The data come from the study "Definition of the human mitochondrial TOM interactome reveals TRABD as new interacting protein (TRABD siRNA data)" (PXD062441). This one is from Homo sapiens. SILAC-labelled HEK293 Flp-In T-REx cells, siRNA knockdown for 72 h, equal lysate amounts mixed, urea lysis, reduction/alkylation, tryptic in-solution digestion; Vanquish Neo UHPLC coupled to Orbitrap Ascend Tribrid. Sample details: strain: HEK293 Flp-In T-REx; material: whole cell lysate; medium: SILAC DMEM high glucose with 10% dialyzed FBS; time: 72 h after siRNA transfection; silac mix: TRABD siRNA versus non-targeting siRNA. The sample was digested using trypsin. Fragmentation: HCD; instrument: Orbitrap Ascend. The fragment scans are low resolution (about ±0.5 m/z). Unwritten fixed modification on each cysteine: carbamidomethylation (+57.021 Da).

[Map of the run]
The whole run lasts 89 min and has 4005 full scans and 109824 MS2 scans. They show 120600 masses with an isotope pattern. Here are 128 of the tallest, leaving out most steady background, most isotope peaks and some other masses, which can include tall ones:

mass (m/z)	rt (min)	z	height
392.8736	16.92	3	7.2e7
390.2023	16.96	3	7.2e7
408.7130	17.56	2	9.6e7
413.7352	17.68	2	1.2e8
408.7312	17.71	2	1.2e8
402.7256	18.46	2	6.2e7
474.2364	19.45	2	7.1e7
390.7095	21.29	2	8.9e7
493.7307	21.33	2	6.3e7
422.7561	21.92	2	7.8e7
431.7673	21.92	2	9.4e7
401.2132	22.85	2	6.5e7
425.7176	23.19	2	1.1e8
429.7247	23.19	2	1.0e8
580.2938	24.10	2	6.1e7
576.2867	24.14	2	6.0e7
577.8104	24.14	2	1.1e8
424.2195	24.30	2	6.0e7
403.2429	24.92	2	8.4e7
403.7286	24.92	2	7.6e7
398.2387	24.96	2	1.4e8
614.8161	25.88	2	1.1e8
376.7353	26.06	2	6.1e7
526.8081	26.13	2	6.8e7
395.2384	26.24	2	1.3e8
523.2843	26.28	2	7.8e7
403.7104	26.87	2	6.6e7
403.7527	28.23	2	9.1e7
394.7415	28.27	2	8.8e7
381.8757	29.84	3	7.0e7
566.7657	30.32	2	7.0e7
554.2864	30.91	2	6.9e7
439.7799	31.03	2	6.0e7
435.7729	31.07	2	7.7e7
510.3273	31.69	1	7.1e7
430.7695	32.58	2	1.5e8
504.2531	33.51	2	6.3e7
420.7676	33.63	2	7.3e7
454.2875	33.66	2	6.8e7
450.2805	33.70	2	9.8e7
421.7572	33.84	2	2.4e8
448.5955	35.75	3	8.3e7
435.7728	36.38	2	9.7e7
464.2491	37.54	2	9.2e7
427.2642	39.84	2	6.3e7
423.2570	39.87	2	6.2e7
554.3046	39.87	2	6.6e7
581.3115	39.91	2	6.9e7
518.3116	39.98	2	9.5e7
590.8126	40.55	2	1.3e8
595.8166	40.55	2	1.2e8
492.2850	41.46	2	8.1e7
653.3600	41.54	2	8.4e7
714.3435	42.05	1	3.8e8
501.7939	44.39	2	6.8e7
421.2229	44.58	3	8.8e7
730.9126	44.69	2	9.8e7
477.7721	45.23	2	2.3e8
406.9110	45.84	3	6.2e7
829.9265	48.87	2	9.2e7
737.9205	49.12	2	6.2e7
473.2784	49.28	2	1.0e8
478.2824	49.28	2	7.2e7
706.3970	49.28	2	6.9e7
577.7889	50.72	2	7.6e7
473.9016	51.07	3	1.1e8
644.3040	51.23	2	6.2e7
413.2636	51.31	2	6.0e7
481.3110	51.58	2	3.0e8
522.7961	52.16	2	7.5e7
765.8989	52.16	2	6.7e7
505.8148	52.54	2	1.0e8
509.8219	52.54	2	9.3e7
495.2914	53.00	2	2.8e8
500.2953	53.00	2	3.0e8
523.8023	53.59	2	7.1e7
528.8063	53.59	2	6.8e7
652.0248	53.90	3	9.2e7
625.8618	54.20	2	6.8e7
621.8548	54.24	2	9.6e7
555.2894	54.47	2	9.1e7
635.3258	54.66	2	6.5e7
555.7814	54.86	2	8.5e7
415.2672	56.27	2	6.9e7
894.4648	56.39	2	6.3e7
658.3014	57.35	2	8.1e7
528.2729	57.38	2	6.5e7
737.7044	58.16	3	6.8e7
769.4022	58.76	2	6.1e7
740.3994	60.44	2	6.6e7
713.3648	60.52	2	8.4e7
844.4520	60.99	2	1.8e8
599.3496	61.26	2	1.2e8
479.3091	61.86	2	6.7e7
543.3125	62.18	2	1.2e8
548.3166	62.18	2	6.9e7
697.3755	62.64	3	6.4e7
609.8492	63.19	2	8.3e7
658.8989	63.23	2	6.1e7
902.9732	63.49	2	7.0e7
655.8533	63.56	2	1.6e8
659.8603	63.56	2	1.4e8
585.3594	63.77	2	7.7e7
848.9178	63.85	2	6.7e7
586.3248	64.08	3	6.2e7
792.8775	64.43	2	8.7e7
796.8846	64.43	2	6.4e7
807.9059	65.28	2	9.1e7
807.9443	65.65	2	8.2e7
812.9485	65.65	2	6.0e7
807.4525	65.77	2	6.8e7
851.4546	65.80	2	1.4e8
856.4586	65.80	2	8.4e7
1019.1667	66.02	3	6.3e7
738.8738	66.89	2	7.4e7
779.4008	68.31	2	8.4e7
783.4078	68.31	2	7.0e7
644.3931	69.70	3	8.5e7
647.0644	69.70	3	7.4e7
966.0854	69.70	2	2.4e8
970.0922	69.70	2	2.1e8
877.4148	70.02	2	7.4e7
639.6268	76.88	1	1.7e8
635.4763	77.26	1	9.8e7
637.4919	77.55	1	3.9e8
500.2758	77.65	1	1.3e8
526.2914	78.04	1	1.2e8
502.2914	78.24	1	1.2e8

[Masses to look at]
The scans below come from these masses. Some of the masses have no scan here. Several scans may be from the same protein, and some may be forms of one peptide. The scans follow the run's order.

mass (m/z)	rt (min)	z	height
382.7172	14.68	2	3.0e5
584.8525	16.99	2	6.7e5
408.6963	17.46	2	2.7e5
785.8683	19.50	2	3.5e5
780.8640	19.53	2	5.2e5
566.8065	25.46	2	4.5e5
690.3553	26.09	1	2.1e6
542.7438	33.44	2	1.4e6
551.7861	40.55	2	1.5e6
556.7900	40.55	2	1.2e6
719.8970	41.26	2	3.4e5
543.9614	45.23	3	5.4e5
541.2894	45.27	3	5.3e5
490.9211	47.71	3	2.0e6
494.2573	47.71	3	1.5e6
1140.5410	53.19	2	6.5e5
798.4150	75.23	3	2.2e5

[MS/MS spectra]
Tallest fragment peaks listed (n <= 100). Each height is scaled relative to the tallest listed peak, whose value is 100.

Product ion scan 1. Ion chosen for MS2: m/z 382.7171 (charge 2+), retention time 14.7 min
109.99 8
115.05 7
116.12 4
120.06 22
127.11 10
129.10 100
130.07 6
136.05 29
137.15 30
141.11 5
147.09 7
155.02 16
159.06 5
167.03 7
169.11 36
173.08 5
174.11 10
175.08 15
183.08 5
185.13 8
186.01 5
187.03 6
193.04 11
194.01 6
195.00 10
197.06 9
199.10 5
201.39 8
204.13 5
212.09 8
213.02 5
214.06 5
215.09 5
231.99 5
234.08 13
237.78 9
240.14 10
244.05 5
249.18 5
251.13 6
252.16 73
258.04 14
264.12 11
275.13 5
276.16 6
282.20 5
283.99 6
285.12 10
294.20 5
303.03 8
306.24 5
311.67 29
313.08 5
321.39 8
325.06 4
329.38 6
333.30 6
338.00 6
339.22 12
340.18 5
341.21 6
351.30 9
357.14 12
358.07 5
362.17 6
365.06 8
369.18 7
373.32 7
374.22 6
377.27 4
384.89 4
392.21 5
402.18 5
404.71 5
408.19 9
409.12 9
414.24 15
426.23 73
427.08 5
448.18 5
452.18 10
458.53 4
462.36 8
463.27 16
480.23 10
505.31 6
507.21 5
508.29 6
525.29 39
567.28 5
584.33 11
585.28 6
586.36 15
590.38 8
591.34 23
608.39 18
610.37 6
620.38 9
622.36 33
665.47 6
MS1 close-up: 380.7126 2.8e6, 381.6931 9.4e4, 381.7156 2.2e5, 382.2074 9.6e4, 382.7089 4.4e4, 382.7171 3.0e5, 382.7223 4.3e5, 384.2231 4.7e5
Fragment assignments: 115.05 (a2), 185.13 (y1), 212.09 (a3), 240.14 (b3), 282.20 (y2), 311.67 (y6++), 339.22 (y3 or b4), 408.19 (b5-H2O or y4-H2O), 426.23 (y4), 427.08 (y4 M+1), 508.29 (y5-NH3), 525.29 (y5), 622.36 (y6)
Sequence: AAPVSGPR(+10) (prob. 0.99)
Source protein: Protein LTV1 homolog (LTV1, Q96GA3)

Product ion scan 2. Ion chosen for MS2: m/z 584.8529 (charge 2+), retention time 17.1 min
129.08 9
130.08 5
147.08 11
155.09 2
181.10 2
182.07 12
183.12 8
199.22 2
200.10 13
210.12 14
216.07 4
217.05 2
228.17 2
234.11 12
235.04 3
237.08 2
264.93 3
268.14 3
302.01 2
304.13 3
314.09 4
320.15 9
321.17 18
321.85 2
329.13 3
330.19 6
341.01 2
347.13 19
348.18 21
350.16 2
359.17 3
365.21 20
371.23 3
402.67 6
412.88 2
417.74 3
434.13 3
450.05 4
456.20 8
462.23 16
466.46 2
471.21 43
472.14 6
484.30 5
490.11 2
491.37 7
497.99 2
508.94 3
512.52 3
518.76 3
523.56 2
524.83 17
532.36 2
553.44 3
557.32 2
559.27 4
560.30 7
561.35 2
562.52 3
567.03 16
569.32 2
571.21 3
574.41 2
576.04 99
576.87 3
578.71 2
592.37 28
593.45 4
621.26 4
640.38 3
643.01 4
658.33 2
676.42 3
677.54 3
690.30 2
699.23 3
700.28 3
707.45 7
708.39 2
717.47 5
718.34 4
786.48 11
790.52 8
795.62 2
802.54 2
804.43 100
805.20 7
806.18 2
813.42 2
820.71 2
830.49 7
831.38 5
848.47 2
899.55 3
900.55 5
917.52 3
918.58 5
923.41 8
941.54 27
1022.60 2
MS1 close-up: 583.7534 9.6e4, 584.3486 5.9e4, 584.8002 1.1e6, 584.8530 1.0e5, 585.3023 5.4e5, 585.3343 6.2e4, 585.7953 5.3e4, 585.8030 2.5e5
Fragment assignments: 155.09 (y1), 268.14 (y2), 304.13 (b3-NH3), 321.17 (b3), 347.13 (y3-H2O), 348.18 (y3-NH3), 365.21 (y3), 462.23 (y4), 559.27 (y5-NH3), 576.04 (prec-H2O++), 690.30 (b7-NH3), 707.45 (b7), 708.39 (b7 M+1), 786.48 (b8-H2O), 804.43 (b8), 830.49 (y8-H2O), 848.47 (y8)
Sequence: K(+8)LASQGNPPLK(+8) (prob. 0.90)
Source protein: Peroxisomal bifunctional enzyme (EHHADH, Q08426)

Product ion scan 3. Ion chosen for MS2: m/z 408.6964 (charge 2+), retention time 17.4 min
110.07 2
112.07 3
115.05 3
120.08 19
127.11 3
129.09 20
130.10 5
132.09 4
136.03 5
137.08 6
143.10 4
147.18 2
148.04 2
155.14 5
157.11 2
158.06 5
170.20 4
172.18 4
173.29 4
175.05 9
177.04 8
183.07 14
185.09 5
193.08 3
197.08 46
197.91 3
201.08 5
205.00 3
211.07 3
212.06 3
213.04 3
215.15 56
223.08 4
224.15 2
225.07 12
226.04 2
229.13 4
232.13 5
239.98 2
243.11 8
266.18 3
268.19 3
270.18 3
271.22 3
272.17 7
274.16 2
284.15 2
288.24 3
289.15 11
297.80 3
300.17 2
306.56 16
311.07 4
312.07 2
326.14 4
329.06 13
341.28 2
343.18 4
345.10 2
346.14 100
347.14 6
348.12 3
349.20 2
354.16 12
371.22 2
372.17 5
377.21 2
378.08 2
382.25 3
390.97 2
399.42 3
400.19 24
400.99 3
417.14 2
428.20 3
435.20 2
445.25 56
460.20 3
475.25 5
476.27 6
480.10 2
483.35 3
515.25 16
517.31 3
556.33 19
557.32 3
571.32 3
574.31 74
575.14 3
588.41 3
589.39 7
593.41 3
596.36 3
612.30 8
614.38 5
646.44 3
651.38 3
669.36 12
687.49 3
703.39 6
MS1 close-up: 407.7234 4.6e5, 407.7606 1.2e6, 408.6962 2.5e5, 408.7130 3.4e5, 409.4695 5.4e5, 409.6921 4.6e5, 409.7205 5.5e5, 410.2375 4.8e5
Fragment assignments: 185.09 (y1), 225.07 (y2-NH3), 274.16 (a3), 284.15 (b3-H2O), 306.56 (y6++), 343.18 (y3), 417.14 (b4), 515.25 (y5), 612.30 (y6), 669.36 (y7)
Sequence: FGPDGTGR(+10) (prob. 0.99)
Source protein: A-kinase anchor protein 8 (AKAP8, O43823)

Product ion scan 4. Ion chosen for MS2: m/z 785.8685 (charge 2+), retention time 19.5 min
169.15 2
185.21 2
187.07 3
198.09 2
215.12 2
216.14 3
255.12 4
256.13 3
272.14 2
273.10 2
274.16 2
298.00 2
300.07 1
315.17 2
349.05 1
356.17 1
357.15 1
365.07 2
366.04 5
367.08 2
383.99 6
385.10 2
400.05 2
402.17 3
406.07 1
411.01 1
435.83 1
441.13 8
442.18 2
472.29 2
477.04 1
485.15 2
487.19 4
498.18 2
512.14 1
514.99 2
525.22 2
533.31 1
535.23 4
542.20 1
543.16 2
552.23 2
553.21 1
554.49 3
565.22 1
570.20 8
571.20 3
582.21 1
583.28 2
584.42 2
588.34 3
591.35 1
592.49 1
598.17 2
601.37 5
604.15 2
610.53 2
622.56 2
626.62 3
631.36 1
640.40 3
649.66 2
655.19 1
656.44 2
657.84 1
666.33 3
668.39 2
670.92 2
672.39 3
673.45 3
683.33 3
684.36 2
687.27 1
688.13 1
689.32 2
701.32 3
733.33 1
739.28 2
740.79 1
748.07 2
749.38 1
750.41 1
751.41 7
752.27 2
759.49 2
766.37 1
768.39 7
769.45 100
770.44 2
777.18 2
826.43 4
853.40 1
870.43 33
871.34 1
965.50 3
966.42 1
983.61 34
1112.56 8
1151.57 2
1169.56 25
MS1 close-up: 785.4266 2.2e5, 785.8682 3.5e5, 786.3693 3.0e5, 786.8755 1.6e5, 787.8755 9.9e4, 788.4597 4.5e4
Fragment assignments: 169.15 (b2-H2O), 187.07 (b2), 255.12 (y2-NH3), 402.17 (b4), 441.13 (b5-H2O), 487.19 (y4), 570.20 (b6-H2O), 588.34 (b6), 601.37 (y5), 672.39 (y6), 683.33 (b7-H2O), 701.32 (b7), 751.41 (y7-H2O), 769.45 (y7), 770.44 (y7 M+1), 870.43 (y8), 871.34 (y8 M+1), 965.50 (y9-H2O), 966.42 (y9-H2O M+1), 983.61 (y9), 1112.56 (y10), 1169.56 (y11)
Sequence: EGSQGELTPANSQSR(+10) (prob. 0.99)
Source protein: COP9 signalosome complex subunit 1 (GPS1, Q13098)

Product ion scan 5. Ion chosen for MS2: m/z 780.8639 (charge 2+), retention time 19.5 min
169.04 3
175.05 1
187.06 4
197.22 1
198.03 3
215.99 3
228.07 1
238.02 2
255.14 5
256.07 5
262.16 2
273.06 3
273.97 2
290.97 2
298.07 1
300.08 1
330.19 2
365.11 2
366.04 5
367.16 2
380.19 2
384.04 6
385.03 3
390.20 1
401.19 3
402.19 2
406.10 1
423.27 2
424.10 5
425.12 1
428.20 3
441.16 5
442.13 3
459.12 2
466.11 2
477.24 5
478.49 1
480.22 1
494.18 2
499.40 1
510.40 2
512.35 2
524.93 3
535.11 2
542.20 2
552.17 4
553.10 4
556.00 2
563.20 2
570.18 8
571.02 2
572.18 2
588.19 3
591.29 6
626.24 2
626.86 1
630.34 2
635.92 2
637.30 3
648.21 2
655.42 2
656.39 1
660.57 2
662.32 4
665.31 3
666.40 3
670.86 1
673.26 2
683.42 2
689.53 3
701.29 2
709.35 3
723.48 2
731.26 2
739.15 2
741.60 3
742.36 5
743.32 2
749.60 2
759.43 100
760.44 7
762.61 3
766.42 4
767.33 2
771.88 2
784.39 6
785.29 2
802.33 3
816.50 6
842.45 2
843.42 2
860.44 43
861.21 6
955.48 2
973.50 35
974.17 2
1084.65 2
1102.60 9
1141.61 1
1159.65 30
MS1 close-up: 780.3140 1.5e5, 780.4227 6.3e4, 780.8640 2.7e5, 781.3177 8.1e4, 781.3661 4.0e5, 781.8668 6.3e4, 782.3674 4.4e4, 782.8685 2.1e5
Relative to scan 4, the neutral mass is about 10.01 Da lighter. Shared peaks include scan 4's b2, b4, b6 and b7. Shifted by that mass: scan 4's y4 to 477.24, y5 to 591.29, y6 to 662.32, y7 to 759.43, y8 to 860.44.
Fragment assignments: 169.04 (b2-H2O), 187.06 (b2), 380.19 (y7++), 402.19 (b4), 441.16 (b5-H2O), 477.24 (y4), 570.18 (b6-H2O), 571.02 (b6-H2O M+1), 588.19 (b6), 591.29 (y5), 662.32 (y6), 701.29 (b7), 742.36 (y7-NH3), 743.32 (y7-NH3 M+1), 759.43 (y7), 760.44 (y7 M+1), 771.88 (prec-H2O++), 784.39 (b8-H2O), 802.33 (b8), 842.45 (y8-H2O), 860.44 (y8), 955.48 (y9-H2O), 973.50 (y9), 1102.60 (y10), 1159.65 (y11)
Sequence: EGSQGELTPANSQSR (prob. 0.99)
Source protein: COP9 signalosome complex subunit 1 (GPS1, Q13098)

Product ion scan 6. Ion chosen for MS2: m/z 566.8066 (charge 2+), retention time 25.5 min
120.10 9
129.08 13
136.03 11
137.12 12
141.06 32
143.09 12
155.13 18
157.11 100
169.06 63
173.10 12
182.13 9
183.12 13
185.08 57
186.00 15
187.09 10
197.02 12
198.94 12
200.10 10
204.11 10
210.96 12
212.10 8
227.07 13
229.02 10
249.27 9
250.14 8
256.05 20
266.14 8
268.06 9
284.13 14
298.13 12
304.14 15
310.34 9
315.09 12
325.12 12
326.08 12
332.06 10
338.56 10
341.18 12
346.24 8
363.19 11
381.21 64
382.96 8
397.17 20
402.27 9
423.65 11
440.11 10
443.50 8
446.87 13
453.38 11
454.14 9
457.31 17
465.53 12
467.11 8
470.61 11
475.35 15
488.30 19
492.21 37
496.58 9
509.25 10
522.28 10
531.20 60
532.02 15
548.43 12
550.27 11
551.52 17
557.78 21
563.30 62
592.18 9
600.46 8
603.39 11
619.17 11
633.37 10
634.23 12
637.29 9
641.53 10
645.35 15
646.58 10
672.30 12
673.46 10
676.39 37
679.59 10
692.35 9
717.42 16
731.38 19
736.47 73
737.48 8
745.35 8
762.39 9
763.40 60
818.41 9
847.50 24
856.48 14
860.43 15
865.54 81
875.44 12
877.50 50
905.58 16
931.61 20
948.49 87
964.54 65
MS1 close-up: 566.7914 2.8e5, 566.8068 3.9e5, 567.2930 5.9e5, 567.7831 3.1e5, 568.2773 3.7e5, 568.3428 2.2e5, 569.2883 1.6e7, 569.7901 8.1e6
Fragment assignments: 137.12 (y1-H2O), 141.06 (a2), 155.13 (y1), 169.06 (b2), 266.14 (y2-H2O), 284.13 (y2), 363.19 (y3-H2O), 381.21 (y3), 397.17 (b4), 492.21 (y4-NH3), 509.25 (y4), 531.20 (y10++), 557.78 (prec-H2O++), 736.47 (y7), 737.48 (y7 M+1), 865.54 (y8), 964.54 (y9)
Sequence: APVEGIGQPEK(+8) (prob. 0.99)
Source protein: SPRY domain-containing protein 4 (SPRYD4, Q8WW59)

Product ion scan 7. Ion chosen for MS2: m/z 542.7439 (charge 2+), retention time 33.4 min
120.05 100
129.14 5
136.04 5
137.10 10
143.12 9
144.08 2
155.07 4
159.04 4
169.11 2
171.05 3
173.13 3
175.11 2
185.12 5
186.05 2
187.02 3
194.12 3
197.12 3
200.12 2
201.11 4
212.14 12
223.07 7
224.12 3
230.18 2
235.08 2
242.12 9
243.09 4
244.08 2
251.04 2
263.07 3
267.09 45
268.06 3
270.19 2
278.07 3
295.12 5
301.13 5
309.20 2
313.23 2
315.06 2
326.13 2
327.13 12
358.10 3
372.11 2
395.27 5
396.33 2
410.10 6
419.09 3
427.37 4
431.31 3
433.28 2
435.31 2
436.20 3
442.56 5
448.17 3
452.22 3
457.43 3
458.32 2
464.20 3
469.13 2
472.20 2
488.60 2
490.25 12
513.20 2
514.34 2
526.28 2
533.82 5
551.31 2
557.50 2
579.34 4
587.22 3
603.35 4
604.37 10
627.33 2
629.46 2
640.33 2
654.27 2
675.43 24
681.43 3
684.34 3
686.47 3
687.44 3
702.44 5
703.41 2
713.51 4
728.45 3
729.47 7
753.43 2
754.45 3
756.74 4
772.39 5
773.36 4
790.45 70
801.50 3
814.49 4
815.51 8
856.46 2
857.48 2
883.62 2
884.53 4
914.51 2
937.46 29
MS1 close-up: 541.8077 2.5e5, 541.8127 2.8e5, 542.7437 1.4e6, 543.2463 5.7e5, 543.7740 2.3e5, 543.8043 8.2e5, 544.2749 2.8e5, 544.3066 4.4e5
Fragment assignments: 136.04 (Imm-Y), 137.10 (y1-H2O), 155.07 (y1), 212.14 (y2), 267.09 (a2), 295.12 (b2), 309.20 (y3-H2O), 327.13 (y3), 410.10 (b3), 472.20 (y4-H2O), 490.25 (y4), 604.37 (y5), 675.43 (y6), 772.39 (y7-H2O), 790.45 (y7), 937.46 (y8)
Sequence: FFDANYDGK(+8) (prob. 0.99)
Source protein: Microtubule-associated protein RP/EB family member 1 (MAPRE1, Q15691) (or a close relative)

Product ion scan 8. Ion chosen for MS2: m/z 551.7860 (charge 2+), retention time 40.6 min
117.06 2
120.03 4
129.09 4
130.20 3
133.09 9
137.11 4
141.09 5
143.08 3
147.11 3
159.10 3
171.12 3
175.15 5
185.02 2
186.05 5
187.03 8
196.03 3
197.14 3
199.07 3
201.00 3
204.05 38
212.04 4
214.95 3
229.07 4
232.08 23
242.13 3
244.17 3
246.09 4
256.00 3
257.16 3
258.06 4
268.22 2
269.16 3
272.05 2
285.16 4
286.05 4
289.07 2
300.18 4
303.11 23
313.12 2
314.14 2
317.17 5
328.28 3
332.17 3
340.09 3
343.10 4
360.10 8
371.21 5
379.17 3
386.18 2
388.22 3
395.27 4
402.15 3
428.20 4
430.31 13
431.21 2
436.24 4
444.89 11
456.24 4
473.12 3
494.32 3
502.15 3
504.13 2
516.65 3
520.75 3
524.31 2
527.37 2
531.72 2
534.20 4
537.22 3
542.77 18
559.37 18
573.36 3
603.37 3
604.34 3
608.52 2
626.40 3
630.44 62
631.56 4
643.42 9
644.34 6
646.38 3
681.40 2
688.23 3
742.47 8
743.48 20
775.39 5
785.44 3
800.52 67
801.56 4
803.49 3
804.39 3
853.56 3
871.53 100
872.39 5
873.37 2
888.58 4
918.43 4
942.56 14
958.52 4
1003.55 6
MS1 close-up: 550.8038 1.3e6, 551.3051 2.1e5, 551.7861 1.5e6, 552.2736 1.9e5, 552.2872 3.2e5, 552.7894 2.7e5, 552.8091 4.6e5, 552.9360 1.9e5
Fragment assignments: 133.09 (a1), 175.15 (y1), 204.05 (a2), 232.08 (b2), 246.09 (y2), 285.16 (b3-H2O), 300.18 (y3-NH3), 303.11 (b3), 317.17 (y3), 332.17 (a4), 360.10 (b4), 430.31 (y4), 431.21 (y4 M+1), 542.77 (prec-H2O++), 559.37 (y5), 630.44 (y6), 631.56 (y6 M+1), 743.48 (y7), 800.52 (y8), 801.56 (y8 M+1), 853.56 (y9-H2O), 871.53 (y9), 872.39 (y9 M+1), 942.56 (y10)
Sequence: CAAGLAELAAR (prob. 0.99)
Source protein: COP9 signalosome complex subunit 1 (GPS1, Q13098)

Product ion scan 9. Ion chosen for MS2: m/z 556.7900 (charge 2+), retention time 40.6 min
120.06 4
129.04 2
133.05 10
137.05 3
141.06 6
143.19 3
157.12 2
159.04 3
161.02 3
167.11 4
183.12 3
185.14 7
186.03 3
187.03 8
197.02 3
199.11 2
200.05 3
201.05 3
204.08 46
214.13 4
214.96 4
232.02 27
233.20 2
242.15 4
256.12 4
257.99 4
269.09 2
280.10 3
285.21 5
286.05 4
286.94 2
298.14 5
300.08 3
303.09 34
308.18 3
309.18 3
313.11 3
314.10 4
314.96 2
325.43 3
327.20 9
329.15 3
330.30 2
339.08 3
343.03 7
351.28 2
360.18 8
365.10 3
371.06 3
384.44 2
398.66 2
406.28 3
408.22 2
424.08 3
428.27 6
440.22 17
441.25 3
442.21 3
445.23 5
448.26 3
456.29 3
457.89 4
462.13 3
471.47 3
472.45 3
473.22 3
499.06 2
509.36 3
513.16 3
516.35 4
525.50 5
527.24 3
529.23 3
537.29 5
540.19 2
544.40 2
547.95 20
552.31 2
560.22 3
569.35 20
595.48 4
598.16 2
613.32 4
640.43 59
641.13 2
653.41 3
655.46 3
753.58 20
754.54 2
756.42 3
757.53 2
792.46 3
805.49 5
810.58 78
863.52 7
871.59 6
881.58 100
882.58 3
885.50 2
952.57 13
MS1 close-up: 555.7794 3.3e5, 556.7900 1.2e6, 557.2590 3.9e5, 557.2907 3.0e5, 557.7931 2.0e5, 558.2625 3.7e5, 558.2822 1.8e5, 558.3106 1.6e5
Relative to scan 8, the neutral mass is about 10.01 Da heavier. Recurring here: scan 8's b2, b3 and b4. Shifted by that mass: scan 8's y1 to 185.14, y2 to 256.12, y3 to 327.20, y4 to 440.22, y5 to 569.35.
Fragment assignments: 133.05 (a1), 167.11 (y1-H2O), 185.14 (y1), 204.08 (a2), 214.13 (b2-H2O), 232.02 (b2), 256.12 (y2), 303.09 (b3), 309.18 (y3-H2O), 327.20 (y3), 360.18 (b4), 440.22 (y4), 473.22 (b5), 547.95 (prec-H2O++), 552.31 (y5-NH3), 569.35 (y5), 640.43 (y6), 753.58 (y7), 754.54 (y7 M+1), 792.46 (y8-H2O), 810.58 (y8), 863.52 (y9-H2O), 881.58 (y9), 882.58 (y9 M+1), 952.57 (y10)
Sequence: CAAGLAELAAR(+10) (prob. 0.99)
Source protein: COP9 signalosome complex subunit 1 (GPS1, Q13098)

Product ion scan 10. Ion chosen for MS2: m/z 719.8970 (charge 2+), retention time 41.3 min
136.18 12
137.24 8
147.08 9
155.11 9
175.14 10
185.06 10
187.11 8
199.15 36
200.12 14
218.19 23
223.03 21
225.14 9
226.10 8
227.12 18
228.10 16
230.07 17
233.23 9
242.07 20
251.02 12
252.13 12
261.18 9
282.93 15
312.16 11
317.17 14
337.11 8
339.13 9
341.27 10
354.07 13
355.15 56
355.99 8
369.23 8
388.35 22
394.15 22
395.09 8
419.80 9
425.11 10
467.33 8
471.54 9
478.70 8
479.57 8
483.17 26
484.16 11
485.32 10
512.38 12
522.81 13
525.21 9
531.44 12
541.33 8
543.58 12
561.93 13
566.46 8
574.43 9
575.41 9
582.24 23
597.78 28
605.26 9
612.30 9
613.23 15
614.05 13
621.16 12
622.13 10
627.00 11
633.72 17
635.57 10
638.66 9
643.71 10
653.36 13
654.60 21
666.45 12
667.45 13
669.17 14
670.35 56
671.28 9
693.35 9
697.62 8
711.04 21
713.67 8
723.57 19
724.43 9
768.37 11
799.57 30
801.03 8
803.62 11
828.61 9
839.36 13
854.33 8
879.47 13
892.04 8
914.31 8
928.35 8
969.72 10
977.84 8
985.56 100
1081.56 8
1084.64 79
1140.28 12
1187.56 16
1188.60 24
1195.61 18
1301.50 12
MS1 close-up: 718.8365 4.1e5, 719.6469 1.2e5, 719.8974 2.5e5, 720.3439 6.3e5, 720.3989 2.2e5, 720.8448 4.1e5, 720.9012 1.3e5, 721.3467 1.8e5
Fragment assignments: 147.08 (y1), 199.15 (a2), 218.19 (y2), 227.12 (b2), 317.17 (y3), 355.15 (b3), 355.99 (b3 M+1), 388.35 (y4), 613.23 (y6), 670.35 (y7), 671.28 (y7 M+1), 711.04 (prec-H2O++), 799.57 (y8), 928.35 (y9), 985.56 (y10), 1084.64 (y11)
Sequence: LLQVGEEGPQAVAK (prob. 0.99)
Source protein: Separin (ESPL1, Q14674)

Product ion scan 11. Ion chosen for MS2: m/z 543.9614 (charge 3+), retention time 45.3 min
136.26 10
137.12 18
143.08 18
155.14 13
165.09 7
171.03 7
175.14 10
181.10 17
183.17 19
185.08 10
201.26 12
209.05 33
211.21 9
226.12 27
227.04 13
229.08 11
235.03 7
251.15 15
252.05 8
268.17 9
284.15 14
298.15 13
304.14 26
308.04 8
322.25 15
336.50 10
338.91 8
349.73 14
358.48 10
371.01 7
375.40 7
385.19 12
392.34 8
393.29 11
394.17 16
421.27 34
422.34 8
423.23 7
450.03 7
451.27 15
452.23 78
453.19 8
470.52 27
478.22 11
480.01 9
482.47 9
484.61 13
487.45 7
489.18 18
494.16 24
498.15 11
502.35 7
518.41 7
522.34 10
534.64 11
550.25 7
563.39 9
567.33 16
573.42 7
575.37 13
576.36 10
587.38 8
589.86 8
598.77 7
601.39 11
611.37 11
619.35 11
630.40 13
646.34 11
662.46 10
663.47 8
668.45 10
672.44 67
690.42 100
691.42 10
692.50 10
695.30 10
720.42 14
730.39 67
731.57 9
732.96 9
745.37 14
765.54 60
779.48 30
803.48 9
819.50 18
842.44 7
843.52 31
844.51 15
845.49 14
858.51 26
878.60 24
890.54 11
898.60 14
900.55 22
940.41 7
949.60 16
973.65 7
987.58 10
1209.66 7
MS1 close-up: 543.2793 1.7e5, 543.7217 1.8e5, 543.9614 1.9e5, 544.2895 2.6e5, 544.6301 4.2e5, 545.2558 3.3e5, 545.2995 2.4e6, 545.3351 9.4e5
Fragment assignments: 137.12 (y1-H2O), 155.14 (y1), 171.03 (b2), 211.21 (b4++), 226.12 (y2), 284.15 (b3 or y5++), 393.29 (a4), 394.17 (b8++), 421.27 (b4), 451.27 (b9++), 452.23 (y4), 453.19 (y4 M+1), 487.45 (y13+++), 518.41 (b5), 550.25 (y5-NH3), 567.33 (y5), 589.86 (b11++), 601.39 (b6-H2O), 619.35 (b6), 672.44 (b7-H2O), 690.42 (b7), 691.42 (b7 M+1), 730.39 (y6), 731.57 (y6 M+1), 843.52 (y7), 844.51 (y7 M+1), 900.55 (b9), 940.41 (y8), 1209.66 (y11)
Sequence: AVLHPTAPLYDPEAK(+8) (prob. 0.99)
Source protein: Mitochondrial Rho GTPase 2 (RHOT2, Q8IXI1)

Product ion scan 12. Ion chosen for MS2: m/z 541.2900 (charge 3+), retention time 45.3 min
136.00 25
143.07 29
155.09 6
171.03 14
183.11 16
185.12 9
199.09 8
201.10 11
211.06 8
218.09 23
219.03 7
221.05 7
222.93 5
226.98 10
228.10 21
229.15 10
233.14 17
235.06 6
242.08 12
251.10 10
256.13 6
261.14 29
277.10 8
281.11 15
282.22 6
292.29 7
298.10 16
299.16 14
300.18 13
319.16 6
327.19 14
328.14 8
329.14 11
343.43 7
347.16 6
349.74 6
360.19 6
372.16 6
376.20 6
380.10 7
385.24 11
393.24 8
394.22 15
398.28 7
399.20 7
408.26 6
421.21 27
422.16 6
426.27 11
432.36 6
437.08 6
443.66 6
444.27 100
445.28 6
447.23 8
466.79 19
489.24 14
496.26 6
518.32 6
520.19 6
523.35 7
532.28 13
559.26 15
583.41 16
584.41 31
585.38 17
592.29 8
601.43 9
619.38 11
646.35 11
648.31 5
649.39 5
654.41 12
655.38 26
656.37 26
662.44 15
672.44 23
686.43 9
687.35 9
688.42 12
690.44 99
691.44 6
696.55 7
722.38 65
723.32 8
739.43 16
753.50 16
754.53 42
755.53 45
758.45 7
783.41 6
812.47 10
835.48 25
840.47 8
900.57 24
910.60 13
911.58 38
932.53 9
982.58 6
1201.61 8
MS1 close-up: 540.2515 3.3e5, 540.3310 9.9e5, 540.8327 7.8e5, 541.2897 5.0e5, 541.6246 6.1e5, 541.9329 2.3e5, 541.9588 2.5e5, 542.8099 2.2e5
Relative to scan 11, this peptide measures about 8.01 Da lighter. Shared peaks include scan 11's b2, b4, b5, b6, b7, b8++ and b9. Moved by the same mass: that scan's y2 to 218.09, y4 to 444.27, y5 to 559.26, y6 to 722.38, y7 to 835.48.
Fragment assignments: 136.00 (Imm-Y), 171.03 (b2), 218.09 (y2), 347.16 (y3), 385.24 (b8-H2O++), 394.22 (b8++), 421.21 (b4), 422.16 (b4 M+1), 426.27 (y4-H2O), 444.27 (y4), 445.28 (y4 M+1), 466.79 (y8++), 518.32 (b5), 523.35 (b10-H2O++), 532.28 (b10++), 559.26 (y5), 601.43 (b6-H2O or y11++), 619.38 (b6), 672.44 (b7-H2O), 690.44 (b7), 691.44 (b7 M+1), 722.38 (y6), 723.32 (y6 M+1), 835.48 (y7), 900.57 (b9), 932.53 (y8), 1201.61 (y11)
Sequence: AVLHPTAPLYDPEAK (prob. 0.99)
Source protein: Mitochondrial Rho GTPase 2 (RHOT2, Q8IXI1)

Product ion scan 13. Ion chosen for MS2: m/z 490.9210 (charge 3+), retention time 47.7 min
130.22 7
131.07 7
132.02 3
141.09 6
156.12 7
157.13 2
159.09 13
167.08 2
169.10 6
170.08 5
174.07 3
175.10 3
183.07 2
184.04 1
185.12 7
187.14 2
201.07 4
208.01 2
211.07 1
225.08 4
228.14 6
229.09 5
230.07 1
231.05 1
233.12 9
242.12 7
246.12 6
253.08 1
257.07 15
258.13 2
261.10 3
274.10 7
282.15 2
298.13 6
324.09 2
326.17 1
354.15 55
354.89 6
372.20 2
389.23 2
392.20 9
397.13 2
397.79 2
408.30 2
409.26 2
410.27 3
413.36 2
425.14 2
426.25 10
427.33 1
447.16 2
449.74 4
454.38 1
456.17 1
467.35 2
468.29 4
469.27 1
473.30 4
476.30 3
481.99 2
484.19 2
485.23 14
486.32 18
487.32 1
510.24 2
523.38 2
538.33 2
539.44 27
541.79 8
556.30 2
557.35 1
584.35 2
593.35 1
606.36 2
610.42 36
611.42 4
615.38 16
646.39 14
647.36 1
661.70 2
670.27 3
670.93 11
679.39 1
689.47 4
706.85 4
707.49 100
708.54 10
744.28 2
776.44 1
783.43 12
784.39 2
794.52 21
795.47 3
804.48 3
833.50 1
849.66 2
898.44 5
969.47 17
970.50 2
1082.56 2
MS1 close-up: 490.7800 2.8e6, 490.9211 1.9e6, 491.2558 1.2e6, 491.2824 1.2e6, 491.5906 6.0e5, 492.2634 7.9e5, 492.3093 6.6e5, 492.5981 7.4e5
Fragment assignments: 175.10 (y1), 242.12 (b2), 392.20 (y6++), 413.36 (b7++), 449.74 (y7++), 468.29 (y4-H2O), 469.27 (y4-H2O M+1), 486.32 (y4), 487.32 (y4 M+1), 541.79 (b9++ or y9++), 615.38 (y10++), 646.39 (y5), 647.36 (y5 M+1), 783.43 (y6), 784.39 (y6 M+1), 898.44 (y7), 969.47 (y8), 970.50 (y8 M+1)
Sequence: LQFIADHCPTLR (prob. 0.99)
Source protein: COP9 signalosome complex subunit 1 (GPS1, Q13098)

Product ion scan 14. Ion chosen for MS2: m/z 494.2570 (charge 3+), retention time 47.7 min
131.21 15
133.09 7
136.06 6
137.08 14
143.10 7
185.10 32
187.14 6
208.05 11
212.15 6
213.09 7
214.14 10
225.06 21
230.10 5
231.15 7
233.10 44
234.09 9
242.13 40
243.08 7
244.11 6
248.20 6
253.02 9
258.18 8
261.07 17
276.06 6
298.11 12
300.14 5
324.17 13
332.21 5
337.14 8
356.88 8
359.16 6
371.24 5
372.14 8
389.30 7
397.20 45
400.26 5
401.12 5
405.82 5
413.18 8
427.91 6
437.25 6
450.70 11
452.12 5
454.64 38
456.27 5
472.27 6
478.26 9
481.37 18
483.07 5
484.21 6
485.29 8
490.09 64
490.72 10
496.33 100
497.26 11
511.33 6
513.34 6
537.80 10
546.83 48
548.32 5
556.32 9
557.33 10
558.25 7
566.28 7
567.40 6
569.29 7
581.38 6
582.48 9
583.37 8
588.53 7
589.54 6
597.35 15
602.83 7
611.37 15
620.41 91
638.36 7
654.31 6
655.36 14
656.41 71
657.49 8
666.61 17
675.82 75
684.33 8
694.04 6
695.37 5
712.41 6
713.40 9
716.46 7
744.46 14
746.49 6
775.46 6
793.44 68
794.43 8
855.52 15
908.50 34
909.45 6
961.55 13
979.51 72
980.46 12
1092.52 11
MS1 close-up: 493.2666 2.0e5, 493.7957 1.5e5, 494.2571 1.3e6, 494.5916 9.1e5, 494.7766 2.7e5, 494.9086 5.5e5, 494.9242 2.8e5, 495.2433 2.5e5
Relative to scan 13, this peptide measures about 10.01 Da heavier. The peaks in common include that scan's b2 and b7++. Shifted by that mass, divided by the ion's charge: scan 13's y1 to 185.10, y4 to 496.33, y5 to 656.41, y6 to 793.44, y6++ to 397.20.
Fragment assignments: 185.10 (y1), 214.14 (a2), 225.06 (b2-NH3), 242.13 (b2), 371.24 (b3-H2O), 389.30 (b3), 397.20 (y6++), 413.18 (b7++), 454.64 (y7++), 478.26 (y4-H2O), 481.37 (y8-H2O++), 485.29 (b4-NH3), 490.09 (y8++), 496.33 (y4), 497.26 (y4 M+1), 537.80 (y9-H2O++), 546.83 (y9++), 556.32 (b5-NH3), 611.37 (y10-H2O++), 620.41 (y10++), 638.36 (y5-H2O), 656.41 (y5), 657.49 (y5 M+1), 684.33 (y11++), 775.46 (y6-H2O), 793.44 (y6), 794.43 (y6 M+1), 908.50 (y7), 909.45 (y7 M+1), 979.51 (y8), 980.46 (y8 M+1), 1092.52 (y9)
Sequence: LQFIADHCPTLR(+10) (prob. 0.99)
Source protein: COP9 signalosome complex subunit 1 (GPS1, Q13098)

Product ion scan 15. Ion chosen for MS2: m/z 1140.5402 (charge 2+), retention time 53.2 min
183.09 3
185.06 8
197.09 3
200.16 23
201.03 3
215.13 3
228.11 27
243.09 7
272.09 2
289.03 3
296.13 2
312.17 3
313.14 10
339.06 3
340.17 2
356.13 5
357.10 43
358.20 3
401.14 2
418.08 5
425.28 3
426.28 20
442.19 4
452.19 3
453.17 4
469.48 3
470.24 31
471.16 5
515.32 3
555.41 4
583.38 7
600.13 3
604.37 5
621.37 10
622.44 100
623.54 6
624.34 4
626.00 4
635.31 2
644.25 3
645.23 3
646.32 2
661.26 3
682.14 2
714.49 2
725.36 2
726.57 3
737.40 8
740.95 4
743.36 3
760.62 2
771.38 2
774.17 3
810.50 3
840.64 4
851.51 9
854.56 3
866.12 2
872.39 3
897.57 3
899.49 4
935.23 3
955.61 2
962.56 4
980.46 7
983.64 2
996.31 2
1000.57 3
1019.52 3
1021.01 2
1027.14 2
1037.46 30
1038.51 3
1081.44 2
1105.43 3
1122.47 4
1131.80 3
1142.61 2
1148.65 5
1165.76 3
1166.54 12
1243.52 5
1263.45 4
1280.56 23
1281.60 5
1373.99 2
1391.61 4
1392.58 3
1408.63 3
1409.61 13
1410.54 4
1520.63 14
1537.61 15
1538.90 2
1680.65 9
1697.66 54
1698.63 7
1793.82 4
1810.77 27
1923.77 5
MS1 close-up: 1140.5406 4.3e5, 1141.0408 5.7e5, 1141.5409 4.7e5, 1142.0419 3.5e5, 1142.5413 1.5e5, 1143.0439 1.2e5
Fragment assignments: 185.06 (y1), 200.16 (a2), 228.11 (b2), 296.13 (y2-NH3), 313.14 (y2), 339.06 (b3-H2O), 357.10 (b3), 358.20 (b3 M+1), 426.28 (y3), 442.19 (a4), 452.19 (b4-H2O), 453.17 (b4-NH3), 470.24 (b4), 471.16 (b4 M+1), 555.41 (a5), 583.38 (b5), 604.37 (y5-H2O), 622.44 (y5), 623.54 (y5 M+1), 725.36 (b6-H2O), 737.40 (y6), 743.36 (b6), 851.51 (y7), 980.46 (y8), 1000.57 (b8), 1019.52 (y9-H2O), 1037.46 (y9), 1038.51 (y9 M+1), 1166.54 (y10), 1243.52 (b10), 1263.45 (y11-NH3), 1280.56 (y11), 1281.60 (y11 M+1), 1391.61 (y12-H2O), 1409.61 (y12), 1410.54 (y12 M+1), 1520.63 (y13-NH3), 1537.61 (y13), 1680.65 (y14-NH3), 1697.66 (y14), 1698.63 (y14 M+1), 1793.82 (y15-NH3), 1810.77 (y15), 1923.77 (y16)
Sequence: NIELICQENEGENDPVLQR(+10) (prob. 0.99)
Source protein: Microtubule-associated protein RP/EB family member 1 (MAPRE1, Q15691)

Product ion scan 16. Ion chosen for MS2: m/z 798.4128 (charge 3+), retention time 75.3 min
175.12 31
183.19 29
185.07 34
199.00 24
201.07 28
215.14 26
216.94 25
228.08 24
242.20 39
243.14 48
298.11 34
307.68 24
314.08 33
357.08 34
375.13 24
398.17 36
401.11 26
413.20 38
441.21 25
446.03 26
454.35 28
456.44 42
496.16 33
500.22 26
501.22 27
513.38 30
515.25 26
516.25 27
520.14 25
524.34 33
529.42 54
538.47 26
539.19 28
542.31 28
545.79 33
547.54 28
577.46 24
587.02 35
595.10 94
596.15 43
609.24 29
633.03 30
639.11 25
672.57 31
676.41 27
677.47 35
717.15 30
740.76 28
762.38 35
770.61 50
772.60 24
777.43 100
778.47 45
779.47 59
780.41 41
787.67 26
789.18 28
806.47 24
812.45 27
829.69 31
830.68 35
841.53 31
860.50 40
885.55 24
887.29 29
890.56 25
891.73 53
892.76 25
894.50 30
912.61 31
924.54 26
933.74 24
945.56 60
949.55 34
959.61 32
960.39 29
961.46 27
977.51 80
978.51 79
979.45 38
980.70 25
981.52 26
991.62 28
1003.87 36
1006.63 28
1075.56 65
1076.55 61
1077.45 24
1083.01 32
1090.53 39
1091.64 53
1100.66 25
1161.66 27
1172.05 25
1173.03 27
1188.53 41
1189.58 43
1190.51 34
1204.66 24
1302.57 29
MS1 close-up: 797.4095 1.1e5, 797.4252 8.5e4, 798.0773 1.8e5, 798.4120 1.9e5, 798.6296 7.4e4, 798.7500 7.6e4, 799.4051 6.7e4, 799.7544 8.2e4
Fragment assignments: 175.12 (y1), 298.11 (b5++), 401.11 (y3), 446.03 (y7++), 516.25 (y4), 538.47 (b9++), 595.10 (b10++ or b5), 676.41 (y5), 740.76 (y12++), 777.43 (y6), 778.47 (y6 M+1), 890.56 (y7), 949.55 (y16++), 977.51 (y8), 1075.56 (b9), 1090.53 (y9), 1188.53 (b10)
Sequence: HLDQTTDTYLLLSLTCDLLR selected as M+2 (prob. 0.99)
Source protein: Separin (ESPL1, Q14674)

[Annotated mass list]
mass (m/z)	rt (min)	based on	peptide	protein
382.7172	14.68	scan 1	AAPVSGPR(+10)	LTV1
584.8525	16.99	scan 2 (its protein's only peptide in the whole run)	K(+8)LASQGNPPLK(+8)	EHHADH (rests on one peptide)
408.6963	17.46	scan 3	FGPDGTGR(+10)	AKAP8
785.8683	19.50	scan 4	EGSQGELTPANSQSR(+10)	GPS1
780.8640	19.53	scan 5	EGSQGELTPANSQSR	GPS1
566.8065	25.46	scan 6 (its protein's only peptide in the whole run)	APVEGIGQPEK(+8)	SPRYD4 (rests on one peptide)
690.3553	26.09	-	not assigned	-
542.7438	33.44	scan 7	FFDANYDGK(+8)	MAPRE1 (or a close relative)
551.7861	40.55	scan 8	CAAGLAELAAR	GPS1
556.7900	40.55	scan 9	CAAGLAELAAR(+10)	GPS1
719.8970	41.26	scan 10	LLQVGEEGPQAVAK	ESPL1
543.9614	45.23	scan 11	AVLHPTAPLYDPEAK(+8)	RHOT2
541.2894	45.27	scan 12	AVLHPTAPLYDPEAK	RHOT2
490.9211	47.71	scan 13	LQFIADHCPTLR	GPS1
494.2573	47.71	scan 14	LQFIADHCPTLR(+10)	GPS1
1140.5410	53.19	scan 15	NIELICQENEGENDPVLQR(+10)	MAPRE1
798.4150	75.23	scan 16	HLDQTTDTYLLLSLTCDLLR selected as M+2	ESPL1

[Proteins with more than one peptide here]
- Scans 4, 5, 8, 9, 13 and 14: 3 peptides of COP9 signalosome complex subunit 1 (GPS1, Q13098). These scans cover residues 60-71, 251-261 and 472-486 of its 491 residues.
- Scans 7 and 15: 2 peptides of Microtubule-associated protein RP/EB family member 1 (MAPRE1, Q15691). These scans cover residues 114-122 and 223-241 of its 268 residues. 1 of the peptides could also come from a close relative.
- Scans 10 and 16: 2 peptides of Separin (ESPL1, Q14674). These scans cover residues 300-313 and 845-864 of its 2120 residues.